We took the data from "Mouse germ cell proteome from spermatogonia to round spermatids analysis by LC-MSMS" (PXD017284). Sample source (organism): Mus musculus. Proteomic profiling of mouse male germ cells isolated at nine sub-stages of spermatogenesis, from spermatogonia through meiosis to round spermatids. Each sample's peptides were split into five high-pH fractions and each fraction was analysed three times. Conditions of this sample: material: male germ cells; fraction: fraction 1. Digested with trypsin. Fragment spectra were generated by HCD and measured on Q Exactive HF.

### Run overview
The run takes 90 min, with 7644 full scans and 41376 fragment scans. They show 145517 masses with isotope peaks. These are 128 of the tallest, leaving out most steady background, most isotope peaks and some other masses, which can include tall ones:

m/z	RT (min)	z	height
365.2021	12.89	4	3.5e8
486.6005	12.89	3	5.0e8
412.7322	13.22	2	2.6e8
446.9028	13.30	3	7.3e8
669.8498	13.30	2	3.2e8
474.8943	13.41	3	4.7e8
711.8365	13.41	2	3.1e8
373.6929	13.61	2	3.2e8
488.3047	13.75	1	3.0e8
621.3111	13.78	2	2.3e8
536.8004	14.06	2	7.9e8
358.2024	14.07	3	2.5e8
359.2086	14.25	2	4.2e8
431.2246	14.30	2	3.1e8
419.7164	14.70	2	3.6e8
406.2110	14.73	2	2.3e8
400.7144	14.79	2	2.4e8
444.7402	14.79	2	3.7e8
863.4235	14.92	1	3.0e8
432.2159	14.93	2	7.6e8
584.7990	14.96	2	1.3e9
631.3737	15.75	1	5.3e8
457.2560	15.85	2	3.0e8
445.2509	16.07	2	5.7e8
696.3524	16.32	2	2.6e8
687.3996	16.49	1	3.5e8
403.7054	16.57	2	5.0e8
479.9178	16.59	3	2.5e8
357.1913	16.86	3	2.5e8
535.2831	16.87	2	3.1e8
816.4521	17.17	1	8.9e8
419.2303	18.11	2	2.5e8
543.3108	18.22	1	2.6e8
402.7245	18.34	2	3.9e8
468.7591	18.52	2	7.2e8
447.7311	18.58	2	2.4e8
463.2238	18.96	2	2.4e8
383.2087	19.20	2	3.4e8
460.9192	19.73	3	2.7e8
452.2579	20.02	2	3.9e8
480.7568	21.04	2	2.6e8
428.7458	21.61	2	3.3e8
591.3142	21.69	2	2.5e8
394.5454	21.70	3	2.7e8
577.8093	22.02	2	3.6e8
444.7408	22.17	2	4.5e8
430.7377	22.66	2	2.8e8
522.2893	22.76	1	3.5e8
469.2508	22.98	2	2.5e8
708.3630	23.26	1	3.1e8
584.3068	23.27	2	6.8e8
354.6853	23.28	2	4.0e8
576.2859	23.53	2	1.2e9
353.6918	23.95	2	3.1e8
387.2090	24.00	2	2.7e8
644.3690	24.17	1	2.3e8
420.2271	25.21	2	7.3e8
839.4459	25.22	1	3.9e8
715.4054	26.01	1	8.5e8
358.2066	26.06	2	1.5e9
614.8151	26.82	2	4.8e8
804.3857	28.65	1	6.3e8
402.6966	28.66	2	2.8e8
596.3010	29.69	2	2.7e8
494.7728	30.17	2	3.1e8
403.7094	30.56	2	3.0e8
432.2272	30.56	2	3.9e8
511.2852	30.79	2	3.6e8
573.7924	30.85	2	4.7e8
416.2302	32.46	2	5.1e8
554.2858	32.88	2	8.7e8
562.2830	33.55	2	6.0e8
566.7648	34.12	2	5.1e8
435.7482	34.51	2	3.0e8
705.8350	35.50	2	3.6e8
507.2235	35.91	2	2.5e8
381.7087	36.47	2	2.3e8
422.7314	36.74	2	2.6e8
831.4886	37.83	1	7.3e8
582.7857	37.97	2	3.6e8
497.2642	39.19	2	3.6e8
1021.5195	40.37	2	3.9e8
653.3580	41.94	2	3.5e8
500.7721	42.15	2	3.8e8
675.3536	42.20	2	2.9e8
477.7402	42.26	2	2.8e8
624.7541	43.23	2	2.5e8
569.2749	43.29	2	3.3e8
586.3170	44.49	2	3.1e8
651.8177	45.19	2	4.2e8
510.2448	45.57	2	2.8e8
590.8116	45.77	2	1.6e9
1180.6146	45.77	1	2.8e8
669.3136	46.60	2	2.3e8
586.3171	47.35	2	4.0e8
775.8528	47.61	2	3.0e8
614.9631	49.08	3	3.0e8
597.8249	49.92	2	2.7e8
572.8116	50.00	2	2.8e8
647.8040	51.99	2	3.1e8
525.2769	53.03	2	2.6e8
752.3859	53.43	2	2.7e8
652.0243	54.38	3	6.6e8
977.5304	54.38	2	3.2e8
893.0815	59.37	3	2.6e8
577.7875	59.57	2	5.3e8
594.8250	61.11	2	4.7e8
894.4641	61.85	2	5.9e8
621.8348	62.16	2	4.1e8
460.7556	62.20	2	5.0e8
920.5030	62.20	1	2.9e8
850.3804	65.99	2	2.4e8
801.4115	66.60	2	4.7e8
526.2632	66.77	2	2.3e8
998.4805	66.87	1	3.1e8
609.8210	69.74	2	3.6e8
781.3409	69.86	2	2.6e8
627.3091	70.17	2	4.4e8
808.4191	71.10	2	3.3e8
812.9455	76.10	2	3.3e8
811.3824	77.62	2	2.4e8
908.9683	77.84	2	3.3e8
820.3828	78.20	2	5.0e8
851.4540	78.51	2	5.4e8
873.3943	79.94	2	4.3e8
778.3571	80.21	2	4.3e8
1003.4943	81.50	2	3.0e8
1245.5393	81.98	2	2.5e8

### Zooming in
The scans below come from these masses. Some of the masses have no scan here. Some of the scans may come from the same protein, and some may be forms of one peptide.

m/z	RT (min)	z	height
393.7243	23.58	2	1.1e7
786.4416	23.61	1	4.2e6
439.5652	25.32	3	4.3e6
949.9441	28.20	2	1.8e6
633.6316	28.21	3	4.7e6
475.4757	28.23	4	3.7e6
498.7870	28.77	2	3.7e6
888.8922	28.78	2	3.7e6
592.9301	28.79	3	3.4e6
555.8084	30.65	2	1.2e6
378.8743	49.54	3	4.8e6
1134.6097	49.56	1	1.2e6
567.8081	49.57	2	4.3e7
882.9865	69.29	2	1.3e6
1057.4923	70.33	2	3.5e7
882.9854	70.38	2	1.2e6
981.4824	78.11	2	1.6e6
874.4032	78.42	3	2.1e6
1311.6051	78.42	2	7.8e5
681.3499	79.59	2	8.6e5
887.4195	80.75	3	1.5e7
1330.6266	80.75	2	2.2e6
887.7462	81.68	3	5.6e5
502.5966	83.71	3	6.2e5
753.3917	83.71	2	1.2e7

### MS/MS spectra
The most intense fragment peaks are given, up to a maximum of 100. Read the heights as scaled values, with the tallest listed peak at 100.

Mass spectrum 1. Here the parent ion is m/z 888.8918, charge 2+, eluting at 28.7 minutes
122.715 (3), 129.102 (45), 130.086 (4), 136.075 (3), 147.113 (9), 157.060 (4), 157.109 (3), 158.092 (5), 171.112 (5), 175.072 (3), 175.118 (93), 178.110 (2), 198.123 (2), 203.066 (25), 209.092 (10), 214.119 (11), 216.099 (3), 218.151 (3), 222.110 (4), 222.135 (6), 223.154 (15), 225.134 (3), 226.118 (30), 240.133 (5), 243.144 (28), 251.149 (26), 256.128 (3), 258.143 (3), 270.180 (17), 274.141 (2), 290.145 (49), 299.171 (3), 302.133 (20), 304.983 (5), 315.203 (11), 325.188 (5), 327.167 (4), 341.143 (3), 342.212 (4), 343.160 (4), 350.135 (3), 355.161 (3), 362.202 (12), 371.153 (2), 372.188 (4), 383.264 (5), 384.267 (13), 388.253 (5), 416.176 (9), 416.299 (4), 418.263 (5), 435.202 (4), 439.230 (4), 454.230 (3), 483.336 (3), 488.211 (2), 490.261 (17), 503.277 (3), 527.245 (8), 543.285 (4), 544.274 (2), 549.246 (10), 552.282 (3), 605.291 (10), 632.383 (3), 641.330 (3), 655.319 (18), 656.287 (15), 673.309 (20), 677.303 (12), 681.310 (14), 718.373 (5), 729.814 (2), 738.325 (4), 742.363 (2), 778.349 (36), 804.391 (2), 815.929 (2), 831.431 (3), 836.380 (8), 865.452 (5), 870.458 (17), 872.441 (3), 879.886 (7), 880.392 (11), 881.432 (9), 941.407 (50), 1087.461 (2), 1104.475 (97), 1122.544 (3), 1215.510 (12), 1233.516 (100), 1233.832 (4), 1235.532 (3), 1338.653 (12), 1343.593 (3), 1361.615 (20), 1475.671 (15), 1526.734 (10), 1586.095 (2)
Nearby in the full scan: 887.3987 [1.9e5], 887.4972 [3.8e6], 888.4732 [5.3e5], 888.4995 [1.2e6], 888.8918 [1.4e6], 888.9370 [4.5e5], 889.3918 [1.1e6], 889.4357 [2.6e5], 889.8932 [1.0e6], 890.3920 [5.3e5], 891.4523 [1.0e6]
Possible peptides:
#1 SDVNKEYYTQNMER	confident, 99%
Protein: Pre-mRNA-splicing factor RBM22 (Rbm22, Q8BHS3)
Peak assignments:
1233.52	y9
1104.48	y8
175.12	y1
941.41	y7
778.35	y6
243.14	internal NK
203.07	b2
302.13	b3
673.31	b6
1361.62	y10
1475.67	y11
656.29	b6-NH3
681.31	y10++
677.30	y5
1215.51	y9-H2O
880.39	prec-NH3++
214.12	internal VN
549.25	y4
416.18	b4
836.38	b7
527.25	b5-NH3
879.89	prec-H2O++
158.09	y1-NH3
240.13	internal KE-H2O
372.19	internal NKE
435.20	y3
738.33	y11++
342.21	internal VNK
175.07	a2
136.08	imm. Y
258.14	internal KE
157.11	y1-H2O
1343.59	y10-H2O
274.14	a3
1087.46	y8-NH3
544.27	b5
729.81	y11-NH3++

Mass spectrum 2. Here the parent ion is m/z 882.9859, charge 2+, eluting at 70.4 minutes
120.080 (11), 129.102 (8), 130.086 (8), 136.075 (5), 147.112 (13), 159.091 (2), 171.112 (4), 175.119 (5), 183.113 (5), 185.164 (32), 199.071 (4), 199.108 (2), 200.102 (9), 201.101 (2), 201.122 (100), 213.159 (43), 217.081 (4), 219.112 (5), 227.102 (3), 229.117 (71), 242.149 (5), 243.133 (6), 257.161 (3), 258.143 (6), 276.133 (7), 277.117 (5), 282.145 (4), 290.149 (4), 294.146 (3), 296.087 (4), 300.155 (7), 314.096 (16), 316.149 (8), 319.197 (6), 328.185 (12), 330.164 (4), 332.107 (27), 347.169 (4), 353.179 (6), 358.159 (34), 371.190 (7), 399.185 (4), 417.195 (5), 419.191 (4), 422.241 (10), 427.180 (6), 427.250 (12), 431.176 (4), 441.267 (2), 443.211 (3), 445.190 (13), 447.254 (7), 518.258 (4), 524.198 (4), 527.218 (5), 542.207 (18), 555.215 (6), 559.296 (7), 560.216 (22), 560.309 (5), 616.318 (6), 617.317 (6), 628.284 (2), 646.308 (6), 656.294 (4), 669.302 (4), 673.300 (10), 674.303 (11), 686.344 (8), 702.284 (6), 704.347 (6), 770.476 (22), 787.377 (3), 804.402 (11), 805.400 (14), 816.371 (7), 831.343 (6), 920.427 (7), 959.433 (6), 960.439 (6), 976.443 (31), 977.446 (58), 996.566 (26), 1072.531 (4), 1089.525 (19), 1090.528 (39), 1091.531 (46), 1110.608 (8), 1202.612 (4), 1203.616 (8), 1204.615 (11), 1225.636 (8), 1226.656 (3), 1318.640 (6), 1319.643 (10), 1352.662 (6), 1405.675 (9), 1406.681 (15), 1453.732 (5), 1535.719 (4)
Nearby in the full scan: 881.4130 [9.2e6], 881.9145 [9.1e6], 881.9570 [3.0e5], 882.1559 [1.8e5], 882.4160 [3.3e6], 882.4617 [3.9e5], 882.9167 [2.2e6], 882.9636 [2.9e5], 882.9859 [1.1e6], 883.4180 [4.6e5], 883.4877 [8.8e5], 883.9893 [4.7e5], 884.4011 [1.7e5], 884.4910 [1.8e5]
Possible peptides:
#1 VLVDIN[Deamidated]NPEPLIQTAK	confident, 98%
Protein: T-complex protein 1 subunit epsilon (Cct5, P80316)
Peak assignments:
201.12	y2-NH3
213.16	b2
185.16	a2
996.57	y9
770.48	y7
147.11	y1
328.19	internal LVD
427.25	b4
129.10	y1-H2O
1225.64	y11
130.09	y1-NH3
1110.61	y10
447.25	y4
319.20	y3
1453.73	y13
443.21	internal VDIN[Deamidated]
441.27	internal LVDI

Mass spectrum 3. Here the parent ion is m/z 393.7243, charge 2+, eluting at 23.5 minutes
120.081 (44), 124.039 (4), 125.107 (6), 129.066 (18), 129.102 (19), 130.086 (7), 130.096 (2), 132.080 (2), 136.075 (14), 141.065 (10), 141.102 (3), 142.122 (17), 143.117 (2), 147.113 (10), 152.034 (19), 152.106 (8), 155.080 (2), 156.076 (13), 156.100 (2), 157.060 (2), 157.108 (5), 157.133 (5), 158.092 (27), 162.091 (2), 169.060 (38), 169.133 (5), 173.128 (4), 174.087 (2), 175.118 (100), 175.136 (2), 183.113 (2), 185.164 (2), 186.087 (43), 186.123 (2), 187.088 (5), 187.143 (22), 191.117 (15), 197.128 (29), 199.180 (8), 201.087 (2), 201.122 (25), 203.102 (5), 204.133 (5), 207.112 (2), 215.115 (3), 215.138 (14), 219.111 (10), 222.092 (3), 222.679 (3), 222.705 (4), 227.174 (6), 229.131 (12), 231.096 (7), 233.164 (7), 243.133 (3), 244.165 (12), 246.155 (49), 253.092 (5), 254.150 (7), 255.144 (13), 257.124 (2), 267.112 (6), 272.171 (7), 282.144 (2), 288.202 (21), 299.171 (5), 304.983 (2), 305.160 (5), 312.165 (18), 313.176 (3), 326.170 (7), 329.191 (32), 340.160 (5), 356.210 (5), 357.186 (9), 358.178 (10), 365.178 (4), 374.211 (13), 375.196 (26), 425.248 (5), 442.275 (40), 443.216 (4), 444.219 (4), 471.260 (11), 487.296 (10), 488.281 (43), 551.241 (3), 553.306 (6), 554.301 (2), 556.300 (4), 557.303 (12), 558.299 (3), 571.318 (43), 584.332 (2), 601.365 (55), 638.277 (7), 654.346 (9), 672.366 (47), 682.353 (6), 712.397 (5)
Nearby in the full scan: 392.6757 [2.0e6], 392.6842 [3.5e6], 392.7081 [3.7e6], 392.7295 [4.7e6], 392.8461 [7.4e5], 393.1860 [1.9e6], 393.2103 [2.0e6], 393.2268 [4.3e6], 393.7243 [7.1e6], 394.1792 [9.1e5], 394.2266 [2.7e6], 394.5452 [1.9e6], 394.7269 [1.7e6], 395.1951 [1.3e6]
Possible peptides:
#1 GQLLEAR	confident, 98%
Protein: Alpha-ketoglutarate-dependent dioxygenase FTO (Fto, Q8BGW1)
Peak assignments:
175.12	y1
601.37	y5
246.16	y2
186.09	b2
488.28	y4
169.06	b2-NH3
158.09	a2
375.20	y3
229.13	y2-NH3
357.19	y3-H2O
157.11	y1-H2O
187.09	b2 M+1
299.17	b3
712.40	y6-NH3
356.21	y6-H2O++
282.14	b3-NH3
584.33	y5-NH3

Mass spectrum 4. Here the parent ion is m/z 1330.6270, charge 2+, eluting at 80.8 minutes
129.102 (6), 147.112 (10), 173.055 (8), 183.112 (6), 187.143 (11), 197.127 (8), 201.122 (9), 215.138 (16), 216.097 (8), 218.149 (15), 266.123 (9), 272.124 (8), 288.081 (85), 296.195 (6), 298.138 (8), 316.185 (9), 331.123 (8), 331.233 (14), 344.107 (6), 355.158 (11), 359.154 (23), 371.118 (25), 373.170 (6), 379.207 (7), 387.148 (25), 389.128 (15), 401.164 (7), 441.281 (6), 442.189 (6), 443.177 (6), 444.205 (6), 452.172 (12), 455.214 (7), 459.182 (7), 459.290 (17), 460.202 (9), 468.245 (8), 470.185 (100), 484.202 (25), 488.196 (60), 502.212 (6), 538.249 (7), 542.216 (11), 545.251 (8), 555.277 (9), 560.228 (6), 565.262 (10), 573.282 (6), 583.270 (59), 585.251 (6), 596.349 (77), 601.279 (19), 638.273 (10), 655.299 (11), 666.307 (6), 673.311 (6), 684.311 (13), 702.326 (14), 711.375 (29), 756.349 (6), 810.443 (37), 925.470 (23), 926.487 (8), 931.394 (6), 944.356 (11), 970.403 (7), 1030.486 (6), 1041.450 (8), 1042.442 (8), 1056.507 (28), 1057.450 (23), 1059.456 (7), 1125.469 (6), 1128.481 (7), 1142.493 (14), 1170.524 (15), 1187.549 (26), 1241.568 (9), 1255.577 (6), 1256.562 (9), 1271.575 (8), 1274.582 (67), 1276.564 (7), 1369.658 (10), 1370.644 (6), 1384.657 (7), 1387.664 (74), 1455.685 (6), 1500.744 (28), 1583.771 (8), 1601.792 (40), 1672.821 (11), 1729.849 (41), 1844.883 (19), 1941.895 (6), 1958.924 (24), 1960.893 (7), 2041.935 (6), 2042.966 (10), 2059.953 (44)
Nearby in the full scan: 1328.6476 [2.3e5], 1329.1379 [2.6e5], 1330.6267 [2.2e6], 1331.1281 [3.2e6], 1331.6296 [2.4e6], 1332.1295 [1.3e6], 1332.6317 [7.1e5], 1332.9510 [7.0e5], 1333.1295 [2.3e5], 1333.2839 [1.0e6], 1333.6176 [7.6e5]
Possible peptides:
#1 DGDVTITNDGATILSMMDVDHQIAK	confident, 99%
Protein: T-complex protein 1 subunit epsilon (Cct5, P80316)
Peak assignments:
470.19	b5-H2O
288.08	b3
596.35	y5
1387.66	y12
1274.58	y11
488.20	b5
583.27	b6-H2O
2059.95	y19
1729.85	y16
1601.79	y14
810.44	y7
711.38	y6
1500.74	y13
1056.51	y9
1187.55	y10
387.15	b4
1958.92	y18
925.47	y8
359.15	a4
601.28	b6
1844.88	y17
459.29	y4
215.14	internal TI
1170.52	y10-NH3
218.15	y2
702.33	b7
1142.49	b12-H2O
331.23	y3
684.31	b7-H2O
187.14	internal TI-CO
1672.82	y15
147.11	y1
460.20	a5
201.12	y2-NH3
316.19	internal TIT
1256.56	b13-NH3
266.12	internal HQ
331.12	internal TND
197.13	internal TI-H2O
1041.45	b11-H2O
1583.77	y14-H2O
216.10	internal TN
173.06	b2
272.12	internal GDV
1059.46	b11
970.40	b10-H2O
379.21	internal HQI
931.39	b9
573.28	a6
1941.90	y18-NH3
1255.58	b13-H2O
1030.49	y19++
373.17	internal GDVT
441.28	y4-H2O
1455.69	b15-H2O
1370.64	y12-NH3
129.10	y1-H2O
444.21	internal ITND

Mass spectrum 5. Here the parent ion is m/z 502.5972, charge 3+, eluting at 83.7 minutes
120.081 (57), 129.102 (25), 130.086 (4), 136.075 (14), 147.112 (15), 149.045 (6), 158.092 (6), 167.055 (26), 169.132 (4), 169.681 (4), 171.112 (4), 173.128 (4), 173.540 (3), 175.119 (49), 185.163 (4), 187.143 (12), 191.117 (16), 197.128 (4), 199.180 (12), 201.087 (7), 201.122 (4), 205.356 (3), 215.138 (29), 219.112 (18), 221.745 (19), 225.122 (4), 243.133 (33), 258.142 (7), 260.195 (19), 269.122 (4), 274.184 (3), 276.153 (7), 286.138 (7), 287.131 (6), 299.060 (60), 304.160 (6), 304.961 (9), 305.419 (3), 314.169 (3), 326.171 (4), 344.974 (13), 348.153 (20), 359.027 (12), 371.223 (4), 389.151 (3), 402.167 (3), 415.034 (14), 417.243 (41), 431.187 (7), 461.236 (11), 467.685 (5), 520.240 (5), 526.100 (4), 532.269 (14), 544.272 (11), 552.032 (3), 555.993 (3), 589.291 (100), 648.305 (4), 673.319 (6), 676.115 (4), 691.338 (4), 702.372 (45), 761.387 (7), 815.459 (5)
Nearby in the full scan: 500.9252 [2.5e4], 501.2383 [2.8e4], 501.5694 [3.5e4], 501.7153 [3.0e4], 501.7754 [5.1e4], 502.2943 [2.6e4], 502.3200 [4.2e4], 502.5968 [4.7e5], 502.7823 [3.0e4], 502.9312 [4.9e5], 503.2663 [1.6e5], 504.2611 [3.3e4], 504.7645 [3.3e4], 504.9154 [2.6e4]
Possible peptides:
#1 FAELETILGDIER	confident, 99%
Protein: Crooked neck-like protein 1 (Crnkl1, P63154)
Peak assignments:
589.29	y5
120.08	imm. F
175.12	y1
702.37	y6
417.24	y3
243.13	internal EL
215.14	internal TI
348.15	b3
219.11	b2
191.12	a2
532.27	y4
187.14	internal TI-CO
461.24	b4
286.14	internal LGD
201.09	internal AE
287.13	y2-NH3
158.09	y1-NH3
673.32	b6-H2O
304.16	y2
815.46	y7
197.13	internal TI-H2O
225.12	internal EL-H2O
171.11	internal LG
314.17	internal AEL

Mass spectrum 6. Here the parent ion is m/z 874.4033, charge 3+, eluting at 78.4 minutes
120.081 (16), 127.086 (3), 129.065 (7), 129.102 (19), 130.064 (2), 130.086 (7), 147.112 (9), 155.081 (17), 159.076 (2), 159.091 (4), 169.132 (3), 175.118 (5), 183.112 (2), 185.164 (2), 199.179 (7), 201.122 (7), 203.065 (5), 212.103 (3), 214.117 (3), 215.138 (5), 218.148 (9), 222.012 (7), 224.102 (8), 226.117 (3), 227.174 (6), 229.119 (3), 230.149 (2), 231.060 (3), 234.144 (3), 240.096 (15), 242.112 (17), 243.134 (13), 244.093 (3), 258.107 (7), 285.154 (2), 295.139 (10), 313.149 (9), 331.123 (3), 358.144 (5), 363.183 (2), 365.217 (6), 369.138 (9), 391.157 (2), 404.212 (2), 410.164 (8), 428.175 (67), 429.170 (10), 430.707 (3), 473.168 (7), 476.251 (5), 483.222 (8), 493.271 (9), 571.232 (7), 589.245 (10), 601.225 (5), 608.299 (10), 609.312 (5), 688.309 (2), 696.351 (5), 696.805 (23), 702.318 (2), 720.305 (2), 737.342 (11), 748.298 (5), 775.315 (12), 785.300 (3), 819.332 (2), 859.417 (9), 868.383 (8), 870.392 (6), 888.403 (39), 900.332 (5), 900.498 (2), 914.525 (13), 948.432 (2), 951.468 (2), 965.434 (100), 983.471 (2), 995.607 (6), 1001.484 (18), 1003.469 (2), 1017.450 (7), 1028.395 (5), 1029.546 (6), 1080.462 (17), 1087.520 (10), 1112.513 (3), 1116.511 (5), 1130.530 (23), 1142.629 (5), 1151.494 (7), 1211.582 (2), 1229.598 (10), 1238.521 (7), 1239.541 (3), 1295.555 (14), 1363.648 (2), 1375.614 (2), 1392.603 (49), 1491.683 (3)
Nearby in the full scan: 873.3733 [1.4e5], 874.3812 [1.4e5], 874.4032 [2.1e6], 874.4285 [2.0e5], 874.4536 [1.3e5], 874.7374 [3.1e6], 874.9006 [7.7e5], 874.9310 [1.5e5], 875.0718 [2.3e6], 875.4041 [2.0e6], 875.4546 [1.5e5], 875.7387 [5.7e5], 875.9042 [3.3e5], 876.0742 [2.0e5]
Possible peptides:
#1 DDTKEWLIEVPGSADPMEDQFAK	confident, 99%
Protein: Ribosome biogenesis regulatory protein homolog (Rrs1, Q9CYH6)
Peak assignments:
965.43	y8
428.18	internal PGSAD
1392.60	y13
888.40	b7
696.81	y13++
1130.53	b9
129.10	y1-H2O
1001.48	b8
242.11	internal PGS
155.08	internal PG
1080.46	y9
120.08	imm. F
1295.56	y12
243.13	internal IE
775.32	b6
737.34	y6
1229.60	b10
589.25	b5
608.30	y5
218.15	y2
493.27	y4
147.11	y1
313.15	internal PGSA
483.22	y8++
224.10	internal PGS-H2O
868.38	y7
199.18	internal LI-CO
1238.52	y11
473.17	internal DPME
1151.49	y10
571.23	b5-H2O
130.09	y1-NH3
201.12	y2-NH3
365.22	y3
870.39	b7-H2O
227.17	internal LI
358.14	internal PME
215.14	internal IE-CO
476.25	y4-NH3
748.30	internal PMEDQF
601.23	internal PMEDQ
203.07	a2
159.09	imm. W
231.06	b2
331.12	internal GSAD
1112.51	b9-H2O
244.09	internal DQ
127.09	internal PG-CO
1491.68	y14
229.12	internal EV
983.47	b8-H2O
183.11	y3++
159.08	internal SA
720.31	y6-NH3
391.16	internal DQF
230.15	internal TK
1211.58	b10-H2O
Apparently also in the isolation window: EQEFQDIYSFVESK [z=2] - y2 234.14, b2 258.11, y3 363.18, y6 696.35, y7 859.42, y9 1087.52

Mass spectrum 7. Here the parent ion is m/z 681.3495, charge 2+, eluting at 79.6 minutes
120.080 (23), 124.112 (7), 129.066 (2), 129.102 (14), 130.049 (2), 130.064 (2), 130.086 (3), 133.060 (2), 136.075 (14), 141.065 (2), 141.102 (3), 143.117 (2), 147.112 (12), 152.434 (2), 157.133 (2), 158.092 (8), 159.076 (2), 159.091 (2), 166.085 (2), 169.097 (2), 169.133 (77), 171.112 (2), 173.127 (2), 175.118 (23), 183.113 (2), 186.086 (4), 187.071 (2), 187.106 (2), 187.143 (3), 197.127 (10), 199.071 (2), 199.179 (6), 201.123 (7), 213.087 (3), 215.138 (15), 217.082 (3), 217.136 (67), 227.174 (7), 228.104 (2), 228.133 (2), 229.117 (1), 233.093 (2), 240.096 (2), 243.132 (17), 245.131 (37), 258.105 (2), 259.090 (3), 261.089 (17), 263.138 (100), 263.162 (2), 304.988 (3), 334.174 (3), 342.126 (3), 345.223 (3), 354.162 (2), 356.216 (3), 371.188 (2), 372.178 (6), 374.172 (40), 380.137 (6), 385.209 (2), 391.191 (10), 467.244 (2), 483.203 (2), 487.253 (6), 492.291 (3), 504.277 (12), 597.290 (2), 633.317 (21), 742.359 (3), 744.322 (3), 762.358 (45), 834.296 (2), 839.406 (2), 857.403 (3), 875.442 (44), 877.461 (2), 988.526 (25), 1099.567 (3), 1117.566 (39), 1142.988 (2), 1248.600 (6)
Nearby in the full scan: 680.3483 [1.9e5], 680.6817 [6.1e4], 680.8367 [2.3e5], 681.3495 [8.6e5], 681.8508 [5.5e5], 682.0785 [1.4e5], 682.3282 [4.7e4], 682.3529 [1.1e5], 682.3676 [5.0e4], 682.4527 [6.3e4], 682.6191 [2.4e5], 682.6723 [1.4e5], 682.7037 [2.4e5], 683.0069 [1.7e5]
Possible peptides:
#1 LMELLEEISER	confident, 99%
Protein: N-alpha-acetyltransferase 20 (Naa20, P61600)
Peak assignments:
217.14	a2
762.36	y6
875.44	y7
374.17	b3
1117.57	y9
245.13	b2
988.53	y8
175.12	y1
633.32	y5
243.13	internal EL
261.09	internal ME
215.14	internal EL-CO
504.28	y4
391.19	y3
158.09	y1-NH3
201.12	internal IS
227.17	internal LL
487.25	b4
1248.60	y10
199.18	internal LL-CO
356.22	internal ELL
217.08	internal SE
1099.57	y9-H2O
259.09	internal EE
183.11	internal IS-H2O
173.13	internal IS-CO
233.09	internal ME-CO
199.07	internal SE-H2O

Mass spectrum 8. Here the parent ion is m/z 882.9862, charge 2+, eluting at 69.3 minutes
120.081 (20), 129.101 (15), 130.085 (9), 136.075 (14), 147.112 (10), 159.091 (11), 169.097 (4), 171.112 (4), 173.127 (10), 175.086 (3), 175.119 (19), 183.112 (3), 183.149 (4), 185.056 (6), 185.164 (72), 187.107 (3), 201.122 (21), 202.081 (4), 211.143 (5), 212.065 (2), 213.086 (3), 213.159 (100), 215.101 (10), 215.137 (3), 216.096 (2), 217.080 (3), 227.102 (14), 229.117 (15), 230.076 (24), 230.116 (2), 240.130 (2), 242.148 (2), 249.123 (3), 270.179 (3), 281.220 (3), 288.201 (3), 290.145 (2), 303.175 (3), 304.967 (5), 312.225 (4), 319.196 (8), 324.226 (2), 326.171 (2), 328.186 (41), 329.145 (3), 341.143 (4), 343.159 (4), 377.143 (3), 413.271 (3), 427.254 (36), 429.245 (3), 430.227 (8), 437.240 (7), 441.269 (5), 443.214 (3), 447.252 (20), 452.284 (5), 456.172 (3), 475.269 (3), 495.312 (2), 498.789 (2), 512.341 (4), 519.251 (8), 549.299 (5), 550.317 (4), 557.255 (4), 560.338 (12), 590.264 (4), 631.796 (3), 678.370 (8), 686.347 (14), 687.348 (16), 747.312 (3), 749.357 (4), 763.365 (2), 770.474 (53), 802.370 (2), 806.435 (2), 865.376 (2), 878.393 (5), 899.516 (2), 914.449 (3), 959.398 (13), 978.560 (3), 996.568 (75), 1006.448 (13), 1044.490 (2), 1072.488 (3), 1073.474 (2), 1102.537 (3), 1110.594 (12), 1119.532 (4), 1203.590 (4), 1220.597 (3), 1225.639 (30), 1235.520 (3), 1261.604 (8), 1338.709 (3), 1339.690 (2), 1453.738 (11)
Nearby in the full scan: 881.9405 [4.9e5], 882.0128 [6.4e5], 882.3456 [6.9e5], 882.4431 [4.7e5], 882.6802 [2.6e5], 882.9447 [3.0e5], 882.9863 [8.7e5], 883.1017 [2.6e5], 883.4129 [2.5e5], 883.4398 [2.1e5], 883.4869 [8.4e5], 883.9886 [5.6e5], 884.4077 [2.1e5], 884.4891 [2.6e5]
The same precursor as scan 2. Shared peaks include that scan's b4, y1, y3, y4, y7, y9, y11 and y13.
Possible peptides:
#1 VLVDIN[Deamidated]NPEPLIQTAK	confident, 98%
Protein: T-complex protein 1 subunit epsilon (Cct5, P80316)
Peak assignments:
213.16	b2
996.57	y9
185.16	a2
770.47	y7
328.19	internal LVD
427.25	b4
1225.64	y11
230.08	internal N[Deamidated]N
201.12	y2-NH3
447.25	y4
129.10	y1-H2O
229.12	internal DI
227.10	internal PE
560.34	y5
1453.74	y13
147.11	y1
215.10	internal VD
130.09	y1-NH3
319.20	y3
430.23	y4-NH3
437.24	internal PEPL
441.27	internal LVDI
452.28	internal PLIQ
211.14	internal PL
312.23	b3
202.08	internal N[Deamidated]N-CO
550.32	internal PEPLI
183.15	internal PL-CO
341.14	internal NPE
343.16	internal IN[Deamidated]N
429.25	y4-H2O
443.21	internal VDIN[Deamidated]
978.56	y9-H2O
1338.71	y12
187.11	internal VD-CO
456.17	internal N[Deamidated]NPE
498.79	y9++
899.52	y8
324.23	internal PLI
242.15	internal IQ

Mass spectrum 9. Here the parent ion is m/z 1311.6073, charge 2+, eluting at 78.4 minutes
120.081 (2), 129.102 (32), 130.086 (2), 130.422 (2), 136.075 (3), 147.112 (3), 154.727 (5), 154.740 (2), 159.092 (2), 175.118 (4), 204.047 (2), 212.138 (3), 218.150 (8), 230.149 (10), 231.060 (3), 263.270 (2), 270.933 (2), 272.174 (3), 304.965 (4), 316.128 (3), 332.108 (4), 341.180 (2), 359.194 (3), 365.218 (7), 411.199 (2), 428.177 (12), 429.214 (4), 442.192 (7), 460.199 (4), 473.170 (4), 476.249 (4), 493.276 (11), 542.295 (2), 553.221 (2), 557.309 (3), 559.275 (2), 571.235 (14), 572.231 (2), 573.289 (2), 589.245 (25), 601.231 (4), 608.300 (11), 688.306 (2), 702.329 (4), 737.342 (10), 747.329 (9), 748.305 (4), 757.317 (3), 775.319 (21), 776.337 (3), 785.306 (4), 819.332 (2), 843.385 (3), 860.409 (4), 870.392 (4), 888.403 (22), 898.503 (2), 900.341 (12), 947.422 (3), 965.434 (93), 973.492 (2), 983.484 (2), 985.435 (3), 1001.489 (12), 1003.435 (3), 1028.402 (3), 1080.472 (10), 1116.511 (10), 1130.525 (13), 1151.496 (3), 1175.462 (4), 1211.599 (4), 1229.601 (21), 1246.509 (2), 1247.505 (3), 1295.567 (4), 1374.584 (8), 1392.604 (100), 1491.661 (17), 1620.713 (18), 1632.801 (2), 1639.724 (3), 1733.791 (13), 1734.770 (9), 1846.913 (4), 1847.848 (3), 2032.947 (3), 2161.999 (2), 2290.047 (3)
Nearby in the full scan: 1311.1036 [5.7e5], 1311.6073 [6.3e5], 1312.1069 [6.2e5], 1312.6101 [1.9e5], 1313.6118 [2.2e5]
Possible peptides:
#1 DDTKEWLIEVPGSADPMEDQFAK via the M+1 peak	confident, 99%
Protein: Ribosome biogenesis regulatory protein homolog (Rrs1, Q9CYH6)
Peak assignments:
1392.60	y13
965.43	y8
129.10	y1-H2O
589.25	b5
888.40	b7
775.32	b6
1229.60	b10
1620.71	y15
1491.66	y14
571.24	b5-H2O
1733.79	y16
1130.53	b9
428.18	internal PGSAD
1001.49	b8
493.28	y4
608.30	y5
1080.47	y9
230.15	internal TK
737.34	y6
747.33	a6
1374.58	y13-H2O
218.15	y2
442.19	b4-H2O
365.22	y3
460.20	b4
1295.57	y12
473.17	internal DPME
860.41	a7
476.25	y4-NH3
429.21	internal EWL
1211.60	b10-H2O
332.11	b3
870.39	b7-H2O
557.31	internal KEWL
947.42	y8-H2O
147.11	y1
212.14	internal TK-H2O
1151.50	y10
2032.95	y18
231.06	b2
757.32	b6-H2O
316.13	internal EW
1639.72	b15-NH3
542.30	internal EWLI
159.09	imm. W
983.48	b8-H2O
973.49	a8
2162.00	y19
341.18	internal VPGS
120.08	imm. F
130.09	y1-NH3
411.20	internal EWL-H2O

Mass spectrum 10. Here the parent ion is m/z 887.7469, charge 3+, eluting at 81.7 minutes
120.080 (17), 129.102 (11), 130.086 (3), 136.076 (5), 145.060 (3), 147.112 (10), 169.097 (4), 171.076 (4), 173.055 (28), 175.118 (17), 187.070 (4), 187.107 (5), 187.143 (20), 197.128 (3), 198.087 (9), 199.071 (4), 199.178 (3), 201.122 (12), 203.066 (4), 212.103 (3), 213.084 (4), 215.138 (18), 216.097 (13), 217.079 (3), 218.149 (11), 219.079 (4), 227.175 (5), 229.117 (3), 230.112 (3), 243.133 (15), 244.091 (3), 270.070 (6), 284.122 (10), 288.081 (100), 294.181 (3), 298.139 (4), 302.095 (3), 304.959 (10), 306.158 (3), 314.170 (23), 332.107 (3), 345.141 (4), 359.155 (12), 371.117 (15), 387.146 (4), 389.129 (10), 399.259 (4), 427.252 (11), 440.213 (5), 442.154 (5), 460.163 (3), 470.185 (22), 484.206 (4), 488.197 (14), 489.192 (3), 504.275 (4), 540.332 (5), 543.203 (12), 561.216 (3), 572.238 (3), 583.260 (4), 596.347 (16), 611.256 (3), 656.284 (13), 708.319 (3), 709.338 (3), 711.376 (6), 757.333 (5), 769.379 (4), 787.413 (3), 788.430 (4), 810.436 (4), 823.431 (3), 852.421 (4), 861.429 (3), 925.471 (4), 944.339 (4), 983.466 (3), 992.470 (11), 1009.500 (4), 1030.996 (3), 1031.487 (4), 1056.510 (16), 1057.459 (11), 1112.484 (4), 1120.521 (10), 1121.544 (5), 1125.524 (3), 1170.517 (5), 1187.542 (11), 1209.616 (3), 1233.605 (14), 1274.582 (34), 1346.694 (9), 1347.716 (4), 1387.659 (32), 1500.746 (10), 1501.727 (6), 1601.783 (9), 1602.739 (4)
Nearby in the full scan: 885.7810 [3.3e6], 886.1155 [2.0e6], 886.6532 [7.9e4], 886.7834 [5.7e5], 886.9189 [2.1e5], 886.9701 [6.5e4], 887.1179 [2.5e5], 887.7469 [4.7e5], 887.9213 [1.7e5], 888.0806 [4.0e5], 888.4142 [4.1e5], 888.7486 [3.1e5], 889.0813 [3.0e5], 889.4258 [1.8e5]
Compared with scan 4, the neutral mass is about 0.98 Da heavier. Recurring here: scan 4's y5, y6, y7, y8, y9, y10, y13 and y14.
Possible peptides:
#1 DGDVTITN[Deamidated]DGATILSMMDVDHQIAK	probable, 90%
Protein: T-complex protein 1 subunit epsilon (Cct5, P80316)
Peak assignments:
288.08	b3
1387.66	b14
173.06	b2
470.19	b5-H2O
187.14	internal TI-CO
215.14	internal TI
596.35	y5
1056.51	y9
488.20	b5
359.16	a4
201.12	y2-NH3
218.15	y2
1187.54	y10
129.10	y1-H2O
1500.75	y13
147.11	y1
389.13	internal TN[Deamidated]DG
1601.78	y14
711.38	y6
270.07	b3-H2O
227.18	internal IL
1170.52	y10-NH3
219.08	internal SM
810.44	y7
387.15	b4
345.14	internal DGAT
199.07	internal TN[Deamidated]-H2O
399.26	internal ATIL
925.47	y8
230.11	internal GAT
199.18	internal IL-CO
212.10	internal GAT-H2O
145.06	a2
130.09	y1-NH3
332.11	internal TN[Deamidated]D
197.13	internal TI-H2O
244.09	internal DGA
217.08	internal TN[Deamidated]

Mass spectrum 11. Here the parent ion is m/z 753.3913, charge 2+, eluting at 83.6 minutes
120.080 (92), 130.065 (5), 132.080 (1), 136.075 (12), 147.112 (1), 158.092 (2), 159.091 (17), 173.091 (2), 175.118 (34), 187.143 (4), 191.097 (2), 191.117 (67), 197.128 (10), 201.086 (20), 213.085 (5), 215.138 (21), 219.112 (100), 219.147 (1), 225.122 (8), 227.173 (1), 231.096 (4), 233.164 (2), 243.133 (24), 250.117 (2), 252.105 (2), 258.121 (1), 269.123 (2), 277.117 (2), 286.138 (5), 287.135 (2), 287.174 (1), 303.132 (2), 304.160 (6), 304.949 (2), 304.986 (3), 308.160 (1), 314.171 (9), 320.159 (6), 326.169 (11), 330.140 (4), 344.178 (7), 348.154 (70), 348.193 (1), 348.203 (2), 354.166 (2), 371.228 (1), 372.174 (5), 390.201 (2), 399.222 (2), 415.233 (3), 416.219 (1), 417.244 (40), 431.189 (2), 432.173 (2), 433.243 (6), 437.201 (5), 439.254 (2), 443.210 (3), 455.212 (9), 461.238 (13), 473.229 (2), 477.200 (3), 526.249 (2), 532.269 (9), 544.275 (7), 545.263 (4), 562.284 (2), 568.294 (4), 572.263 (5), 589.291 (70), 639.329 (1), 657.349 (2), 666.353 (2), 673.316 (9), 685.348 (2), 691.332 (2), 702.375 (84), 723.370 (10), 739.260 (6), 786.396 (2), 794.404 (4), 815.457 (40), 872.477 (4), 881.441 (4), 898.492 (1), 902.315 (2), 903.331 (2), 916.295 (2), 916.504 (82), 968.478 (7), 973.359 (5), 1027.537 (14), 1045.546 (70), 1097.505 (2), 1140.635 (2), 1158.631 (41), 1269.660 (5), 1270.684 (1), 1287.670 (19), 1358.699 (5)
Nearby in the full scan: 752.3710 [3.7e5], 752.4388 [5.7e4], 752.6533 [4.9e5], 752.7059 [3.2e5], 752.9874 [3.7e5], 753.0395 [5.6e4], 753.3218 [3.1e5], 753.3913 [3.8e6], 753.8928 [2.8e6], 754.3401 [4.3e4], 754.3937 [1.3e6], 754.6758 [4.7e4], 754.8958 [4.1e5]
Same neutral mass as scan 5, at another charge and at about the same time. Recurring here: scan 5's b4, y1, y2, y3, y4, y5, y6 and y7.
Possible peptides:
#1 FAELETILGDIER	confident, 99%
Protein: Crooked neck-like protein 1 (Crnkl1, P63154)
Peak assignments:
219.11	b2
120.08	imm. F
702.38	y6
916.50	y8
589.29	y5
1045.55	y9
348.15	b3
191.12	a2
1158.63	y10
815.46	y7
417.24	y3
175.12	y1
243.13	internal EL
215.14	internal TI
201.09	internal AE
1287.67	y11
1027.54	y9-H2O
461.24	b4
326.17	internal LET-H2O
197.13	internal TI-H2O
532.27	y4
314.17	internal AEL
673.32	b6-H2O
225.12	internal EL-H2O
344.18	internal LET
433.24	a4
320.16	a3
304.16	y2
572.26	b5-H2O
1269.66	y11-H2O
1358.70	y12
372.17	internal ELE
213.09	internal ET-H2O
286.14	internal LGD
330.14	b3-H2O
231.10	internal ET
187.14	internal TI-CO
443.21	internal AELE
685.35	y6-NH3
158.09	y1-NH3
354.17	internal ELE-H2O
287.14	y2-NH3
691.33	b6
786.40	b7-H2O
173.09	internal AE-CO
399.22	internal ILGD
227.17	internal IL
898.49	y8-H2O

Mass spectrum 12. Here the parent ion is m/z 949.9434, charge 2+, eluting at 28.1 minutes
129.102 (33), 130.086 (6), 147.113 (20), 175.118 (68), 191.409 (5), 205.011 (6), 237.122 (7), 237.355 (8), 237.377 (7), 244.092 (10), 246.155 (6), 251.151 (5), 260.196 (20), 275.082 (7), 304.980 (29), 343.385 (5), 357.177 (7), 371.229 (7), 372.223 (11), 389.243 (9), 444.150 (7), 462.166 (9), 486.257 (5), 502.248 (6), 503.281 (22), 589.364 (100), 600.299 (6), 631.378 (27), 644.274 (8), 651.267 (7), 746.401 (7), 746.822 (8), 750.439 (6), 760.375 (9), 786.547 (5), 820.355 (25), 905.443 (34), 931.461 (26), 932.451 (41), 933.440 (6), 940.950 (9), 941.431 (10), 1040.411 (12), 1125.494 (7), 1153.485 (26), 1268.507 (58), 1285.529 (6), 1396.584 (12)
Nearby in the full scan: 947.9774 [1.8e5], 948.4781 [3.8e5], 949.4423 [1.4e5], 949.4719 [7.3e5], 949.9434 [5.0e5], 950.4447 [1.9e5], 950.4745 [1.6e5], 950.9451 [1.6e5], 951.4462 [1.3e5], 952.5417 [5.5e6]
Possible peptides:
#1 TYDRDNSGMIDKNELK	confident, 99%
Protein: Programmed cell death protein 6 (Pdcd6, P12815)
Peak assignments:
1268.51	b11
129.10	y1-H2O
631.38	y5
1153.49	b10
820.36	b14++
503.28	y4
147.11	y1
260.20	y2
1040.41	b9
941.43	prec-NH3++
760.38	y13++
389.24	y3
940.95	prec-H2O++
746.82	b13-H2O++
237.12	a2
357.18	internal NEL
651.27	b5
371.23	y3-H2O
746.40	y6
1125.49	a10
130.09	y1-NH3
486.26	y4-NH3

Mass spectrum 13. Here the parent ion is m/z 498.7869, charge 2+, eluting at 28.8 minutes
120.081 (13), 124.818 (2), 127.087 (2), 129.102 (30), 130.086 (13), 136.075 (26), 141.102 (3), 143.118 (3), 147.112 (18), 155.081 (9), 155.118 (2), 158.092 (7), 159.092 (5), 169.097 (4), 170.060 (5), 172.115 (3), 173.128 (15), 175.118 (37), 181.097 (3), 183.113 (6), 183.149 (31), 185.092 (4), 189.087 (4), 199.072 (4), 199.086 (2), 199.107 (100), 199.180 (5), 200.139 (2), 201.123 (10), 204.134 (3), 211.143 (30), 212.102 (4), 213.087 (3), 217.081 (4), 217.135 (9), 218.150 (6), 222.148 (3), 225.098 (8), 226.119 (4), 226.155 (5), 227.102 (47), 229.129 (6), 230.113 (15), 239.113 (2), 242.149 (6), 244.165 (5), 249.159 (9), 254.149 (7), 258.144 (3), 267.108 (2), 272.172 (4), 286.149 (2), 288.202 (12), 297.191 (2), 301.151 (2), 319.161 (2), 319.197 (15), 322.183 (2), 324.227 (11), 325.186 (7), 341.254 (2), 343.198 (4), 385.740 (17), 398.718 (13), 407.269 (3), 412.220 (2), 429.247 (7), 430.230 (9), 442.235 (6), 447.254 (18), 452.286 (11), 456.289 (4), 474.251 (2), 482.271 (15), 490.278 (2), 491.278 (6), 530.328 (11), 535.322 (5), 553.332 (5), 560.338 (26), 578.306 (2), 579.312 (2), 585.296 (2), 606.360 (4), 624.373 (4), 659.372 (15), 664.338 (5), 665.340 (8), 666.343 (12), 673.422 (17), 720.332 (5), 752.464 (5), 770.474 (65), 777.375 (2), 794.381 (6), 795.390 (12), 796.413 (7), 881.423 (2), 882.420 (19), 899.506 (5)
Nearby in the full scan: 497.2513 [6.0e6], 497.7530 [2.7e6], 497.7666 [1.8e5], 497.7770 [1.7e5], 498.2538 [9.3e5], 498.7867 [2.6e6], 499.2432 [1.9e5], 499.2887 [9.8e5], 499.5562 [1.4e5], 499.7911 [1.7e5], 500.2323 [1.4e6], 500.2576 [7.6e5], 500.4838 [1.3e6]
Against scan 2, the neutral mass is about 768.40 Da lighter. Shared peaks include that scan's y1, y3, y4 and y7.
Possible peptides:
#1 PEPLIQTAK	confident, 99%
Protein: T-complex protein 1 subunit epsilon (Cct5, P80316)
Peak assignments:
199.11	a2
770.47	y7
227.10	b2
129.10	y1-H2O
560.34	y5
147.11	y1
447.25	y4
385.74	y7++
673.42	y6
319.20	y3
130.09	y1-NH3
324.23	internal PLI
452.29	internal PLIQ
201.12	y2-NH3
430.23	y4-NH3
325.19	internal IQT-H2O
429.25	y4-H2O
218.15	y2
553.33	internal PLIQT
752.46	y7-H2O
343.20	internal IQT
624.37	internal PLIQTA
490.28	prec-NH3++
200.14	y2-H2O
301.15	internal QTA

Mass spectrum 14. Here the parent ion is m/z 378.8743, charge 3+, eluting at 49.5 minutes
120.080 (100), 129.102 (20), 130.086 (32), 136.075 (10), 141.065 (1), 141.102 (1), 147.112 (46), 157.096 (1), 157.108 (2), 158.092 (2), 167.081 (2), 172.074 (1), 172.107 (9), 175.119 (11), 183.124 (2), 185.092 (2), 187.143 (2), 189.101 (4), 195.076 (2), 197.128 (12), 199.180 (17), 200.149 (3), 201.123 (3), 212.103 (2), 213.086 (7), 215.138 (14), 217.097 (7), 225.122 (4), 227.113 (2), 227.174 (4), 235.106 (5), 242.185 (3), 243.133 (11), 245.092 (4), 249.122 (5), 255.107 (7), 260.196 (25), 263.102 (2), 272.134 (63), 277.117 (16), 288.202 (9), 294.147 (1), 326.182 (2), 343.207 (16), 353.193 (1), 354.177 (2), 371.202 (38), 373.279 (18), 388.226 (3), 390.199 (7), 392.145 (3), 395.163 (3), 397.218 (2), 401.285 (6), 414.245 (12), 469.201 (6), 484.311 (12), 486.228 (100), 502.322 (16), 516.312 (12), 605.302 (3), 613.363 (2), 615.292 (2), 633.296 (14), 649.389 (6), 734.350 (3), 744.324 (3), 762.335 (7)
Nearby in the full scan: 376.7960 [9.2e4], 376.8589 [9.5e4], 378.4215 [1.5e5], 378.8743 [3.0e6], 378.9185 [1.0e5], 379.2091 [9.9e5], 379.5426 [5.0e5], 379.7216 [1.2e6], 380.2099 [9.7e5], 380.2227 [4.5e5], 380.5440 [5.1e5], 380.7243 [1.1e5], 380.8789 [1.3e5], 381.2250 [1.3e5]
Possible peptides:
#1 RDVDFELIK	confident, 99%
Protein: T-complex protein 1 subunit epsilon (Cct5, P80316)
Peak assignments:
486.23	b4
120.08	imm. F
272.13	b2
147.11	y1
371.20	b3
130.09	y1-NH3
260.20	y2
129.10	y1-H2O
373.28	y3
199.18	internal LI-CO
277.12	internal FE
502.32	y4
343.21	a3
215.14	internal EL-CO
633.30	b5
484.31	y4-H2O
243.13	internal EL
762.34	b6
255.11	b2-NH3
390.20	internal FEL
649.39	y5
469.20	b4-NH3
235.11	b4-NH3++
249.12	internal FE-CO
225.12	internal EL-H2O
227.17	internal LI
605.30	a5
242.19	y2-H2O
744.32	b6-H2O
392.15	internal DFE
354.18	b3-NH3
263.10	internal DF
615.29	b5-H2O
187.14	y3++
353.19	b3-H2O

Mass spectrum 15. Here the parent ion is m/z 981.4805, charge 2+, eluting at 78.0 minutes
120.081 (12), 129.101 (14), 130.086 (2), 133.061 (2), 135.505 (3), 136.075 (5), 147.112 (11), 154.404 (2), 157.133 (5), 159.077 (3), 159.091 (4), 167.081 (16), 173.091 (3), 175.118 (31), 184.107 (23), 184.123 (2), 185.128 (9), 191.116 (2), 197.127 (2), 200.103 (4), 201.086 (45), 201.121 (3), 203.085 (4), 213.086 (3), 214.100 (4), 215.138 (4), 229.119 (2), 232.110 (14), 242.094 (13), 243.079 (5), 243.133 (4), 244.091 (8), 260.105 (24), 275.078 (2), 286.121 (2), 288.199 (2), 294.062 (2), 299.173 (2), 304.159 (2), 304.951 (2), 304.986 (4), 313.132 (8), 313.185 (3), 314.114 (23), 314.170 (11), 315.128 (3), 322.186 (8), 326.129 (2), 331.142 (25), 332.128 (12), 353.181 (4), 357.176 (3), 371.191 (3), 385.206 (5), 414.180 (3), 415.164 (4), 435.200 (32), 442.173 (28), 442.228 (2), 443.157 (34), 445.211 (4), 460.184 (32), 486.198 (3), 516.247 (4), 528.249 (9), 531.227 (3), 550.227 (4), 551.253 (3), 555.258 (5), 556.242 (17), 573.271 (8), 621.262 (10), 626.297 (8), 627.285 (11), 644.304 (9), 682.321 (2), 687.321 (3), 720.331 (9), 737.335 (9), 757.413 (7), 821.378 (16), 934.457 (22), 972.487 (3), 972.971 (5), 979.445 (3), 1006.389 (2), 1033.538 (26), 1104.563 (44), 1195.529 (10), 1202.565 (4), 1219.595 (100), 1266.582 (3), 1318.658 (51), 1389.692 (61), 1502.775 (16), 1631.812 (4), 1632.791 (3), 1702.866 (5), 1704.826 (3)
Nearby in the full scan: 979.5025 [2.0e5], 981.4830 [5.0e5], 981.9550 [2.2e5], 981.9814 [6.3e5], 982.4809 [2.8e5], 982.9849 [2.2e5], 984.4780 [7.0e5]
Possible peptides:
#1 QMAEIAVN[Deamidated]AVLTVADMER	confident, 99%
Protein: T-complex protein 1 subunit epsilon (Cct5, P80316)
Peak assignments:
1219.60	y11
1389.69	y13
1318.66	y12
201.09	internal AE
1104.56	y10
443.16	b4-NH3
460.18	b4
435.20	y3
175.12	y1
442.17	b4-H2O
1033.54	y9
331.14	b3
260.11	b2
314.11	b3-NH3
934.46	y8
556.24	b5-NH3
821.38	y7
1502.78	y14
232.11	a2
242.09	b2-H2O
332.13	internal MAE
627.29	b6-NH3
314.17	internal AEI
621.26	y5
644.30	b6
720.33	y6
185.13	internal IA
313.13	b3-H2O
626.30	b6-H2O
573.27	b5
555.26	b5-H2O
157.13	internal IA-CO
385.21	internal AEIA
1702.87	y16
243.08	b2-NH3
972.97	prec-NH3++
445.21	internal MAEI
550.23	y4
1631.81	y15
203.09	internal MA
215.14	internal LT
243.13	internal EI
1202.57	y11-NH3
201.12	internal TV
972.49	prec-H2O++
173.09	internal AE-CO
357.18	internal AVN[Deamidated]A
304.16	y2
197.13	internal LT-H2O

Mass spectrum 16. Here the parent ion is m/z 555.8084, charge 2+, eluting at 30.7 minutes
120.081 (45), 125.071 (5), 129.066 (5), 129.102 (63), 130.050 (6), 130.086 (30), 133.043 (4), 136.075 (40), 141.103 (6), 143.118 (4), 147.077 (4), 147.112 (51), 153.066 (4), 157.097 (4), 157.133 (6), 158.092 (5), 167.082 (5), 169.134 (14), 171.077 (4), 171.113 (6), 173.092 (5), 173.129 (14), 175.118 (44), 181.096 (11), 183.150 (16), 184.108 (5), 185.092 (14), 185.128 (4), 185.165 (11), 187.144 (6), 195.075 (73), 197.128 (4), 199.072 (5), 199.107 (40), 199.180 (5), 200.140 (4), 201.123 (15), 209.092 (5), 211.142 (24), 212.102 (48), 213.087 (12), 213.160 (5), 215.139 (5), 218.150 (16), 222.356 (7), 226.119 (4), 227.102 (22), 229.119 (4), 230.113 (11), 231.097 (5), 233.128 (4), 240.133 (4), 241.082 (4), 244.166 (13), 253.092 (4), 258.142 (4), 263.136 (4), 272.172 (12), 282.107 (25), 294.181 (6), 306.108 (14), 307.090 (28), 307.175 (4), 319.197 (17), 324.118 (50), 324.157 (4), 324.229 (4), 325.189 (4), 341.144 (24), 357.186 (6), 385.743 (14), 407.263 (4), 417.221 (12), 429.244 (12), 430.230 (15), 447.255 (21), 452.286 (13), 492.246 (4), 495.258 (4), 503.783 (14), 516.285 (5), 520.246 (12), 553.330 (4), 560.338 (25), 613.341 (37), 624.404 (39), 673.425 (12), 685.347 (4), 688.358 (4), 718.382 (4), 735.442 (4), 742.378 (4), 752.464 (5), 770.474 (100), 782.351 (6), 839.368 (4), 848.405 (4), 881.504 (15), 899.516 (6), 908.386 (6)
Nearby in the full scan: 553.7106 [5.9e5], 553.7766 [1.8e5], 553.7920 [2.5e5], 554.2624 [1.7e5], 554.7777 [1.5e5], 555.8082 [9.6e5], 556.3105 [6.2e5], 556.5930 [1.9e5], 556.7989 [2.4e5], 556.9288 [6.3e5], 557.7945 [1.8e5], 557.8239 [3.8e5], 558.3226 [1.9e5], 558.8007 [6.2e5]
Relative to scan 13, this peptide measures about 114.04 Da heavier. Recurring here: that scan's y1, y2, y3, y4, y5, y6, y7 and y7++. Moved by the same mass: scan 13's b2 to 341.14 (b3 here).
Possible peptides:
#1 NPEPLIQTAK	confident, 99%
Protein: T-complex protein 1 subunit epsilon (Cct5, P80316)
Peak assignments:
770.47	y7
195.08	b2-NH3
129.10	y1-H2O
147.11	y1
324.12	b3-NH3
212.10	b2
130.09	y1-NH3
560.34	y5
341.14	b3
447.26	y4
319.20	y3
218.15	y2
881.50	y8-H2O
201.12	y2-NH3
430.23	y4-NH3
385.74	y7++
452.29	internal PLIQ
429.24	y4-H2O
673.43	y6
899.52	y8
184.11	a2
752.46	y7-H2O
324.23	internal PLI
553.33	internal PLIQT
324.16	internal PEP
200.14	y2-H2O

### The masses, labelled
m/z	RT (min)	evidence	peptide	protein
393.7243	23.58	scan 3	GQLLEAR	Fto
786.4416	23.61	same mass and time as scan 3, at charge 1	GQLLEAR	Fto
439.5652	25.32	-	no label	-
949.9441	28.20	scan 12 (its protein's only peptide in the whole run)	TYDRDNSGMIDKNELK	Pdcd6 (rests on one peptide)
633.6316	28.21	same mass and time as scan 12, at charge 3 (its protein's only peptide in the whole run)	TYDRDNSGMIDKNELK	Pdcd6 (rests on one peptide)
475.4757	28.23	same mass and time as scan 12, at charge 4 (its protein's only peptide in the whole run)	TYDRDNSGMIDKNELK	Pdcd6 (rests on one peptide)
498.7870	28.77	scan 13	PEPLIQTAK	Cct5
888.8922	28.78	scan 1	SDVNKEYYTQNMER	Rbm22
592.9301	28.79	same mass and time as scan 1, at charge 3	SDVNKEYYTQNMER	Rbm22
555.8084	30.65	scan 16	NPEPLIQTAK	Cct5
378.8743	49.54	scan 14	RDVDFELIK	Cct5
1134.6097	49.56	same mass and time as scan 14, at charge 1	RDVDFELIK	Cct5
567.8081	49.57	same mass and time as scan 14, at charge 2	RDVDFELIK	Cct5
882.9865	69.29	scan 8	VLVDIN[Deamidated]NPEPLIQTAK	Cct5
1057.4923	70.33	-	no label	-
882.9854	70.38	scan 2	VLVDIN[Deamidated]NPEPLIQTAK	Cct5
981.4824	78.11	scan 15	QMAEIAVN[Deamidated]AVLTVADMER	Cct5
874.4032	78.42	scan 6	DDTKEWLIEVPGSADPMEDQFAK	Rrs1
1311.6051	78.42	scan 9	DDTKEWLIEVPGSADPMEDQFAK via the M+1 peak	Rrs1
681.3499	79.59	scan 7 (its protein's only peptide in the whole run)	LMELLEEISER	Naa20 (rests on one peptide)
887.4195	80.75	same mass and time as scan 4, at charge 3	DGDVTITNDGATILSMMDVDHQIAK	Cct5
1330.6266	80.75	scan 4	DGDVTITNDGATILSMMDVDHQIAK	Cct5
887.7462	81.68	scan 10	DGDVTITN[Deamidated]DGATILSMMDVDHQIAK	Cct5
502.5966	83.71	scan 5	FAELETILGDIER	Crnkl1
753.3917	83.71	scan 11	FAELETILGDIER	Crnkl1

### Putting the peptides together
- Scans 2, 4, 8, 10, 13, 14, 15 and 16: 6 peptides of T-complex protein 1 subunit epsilon (Cct5, P80316). These scans cover residues 65-89, 155-170 and 184-210 of its 541 residues.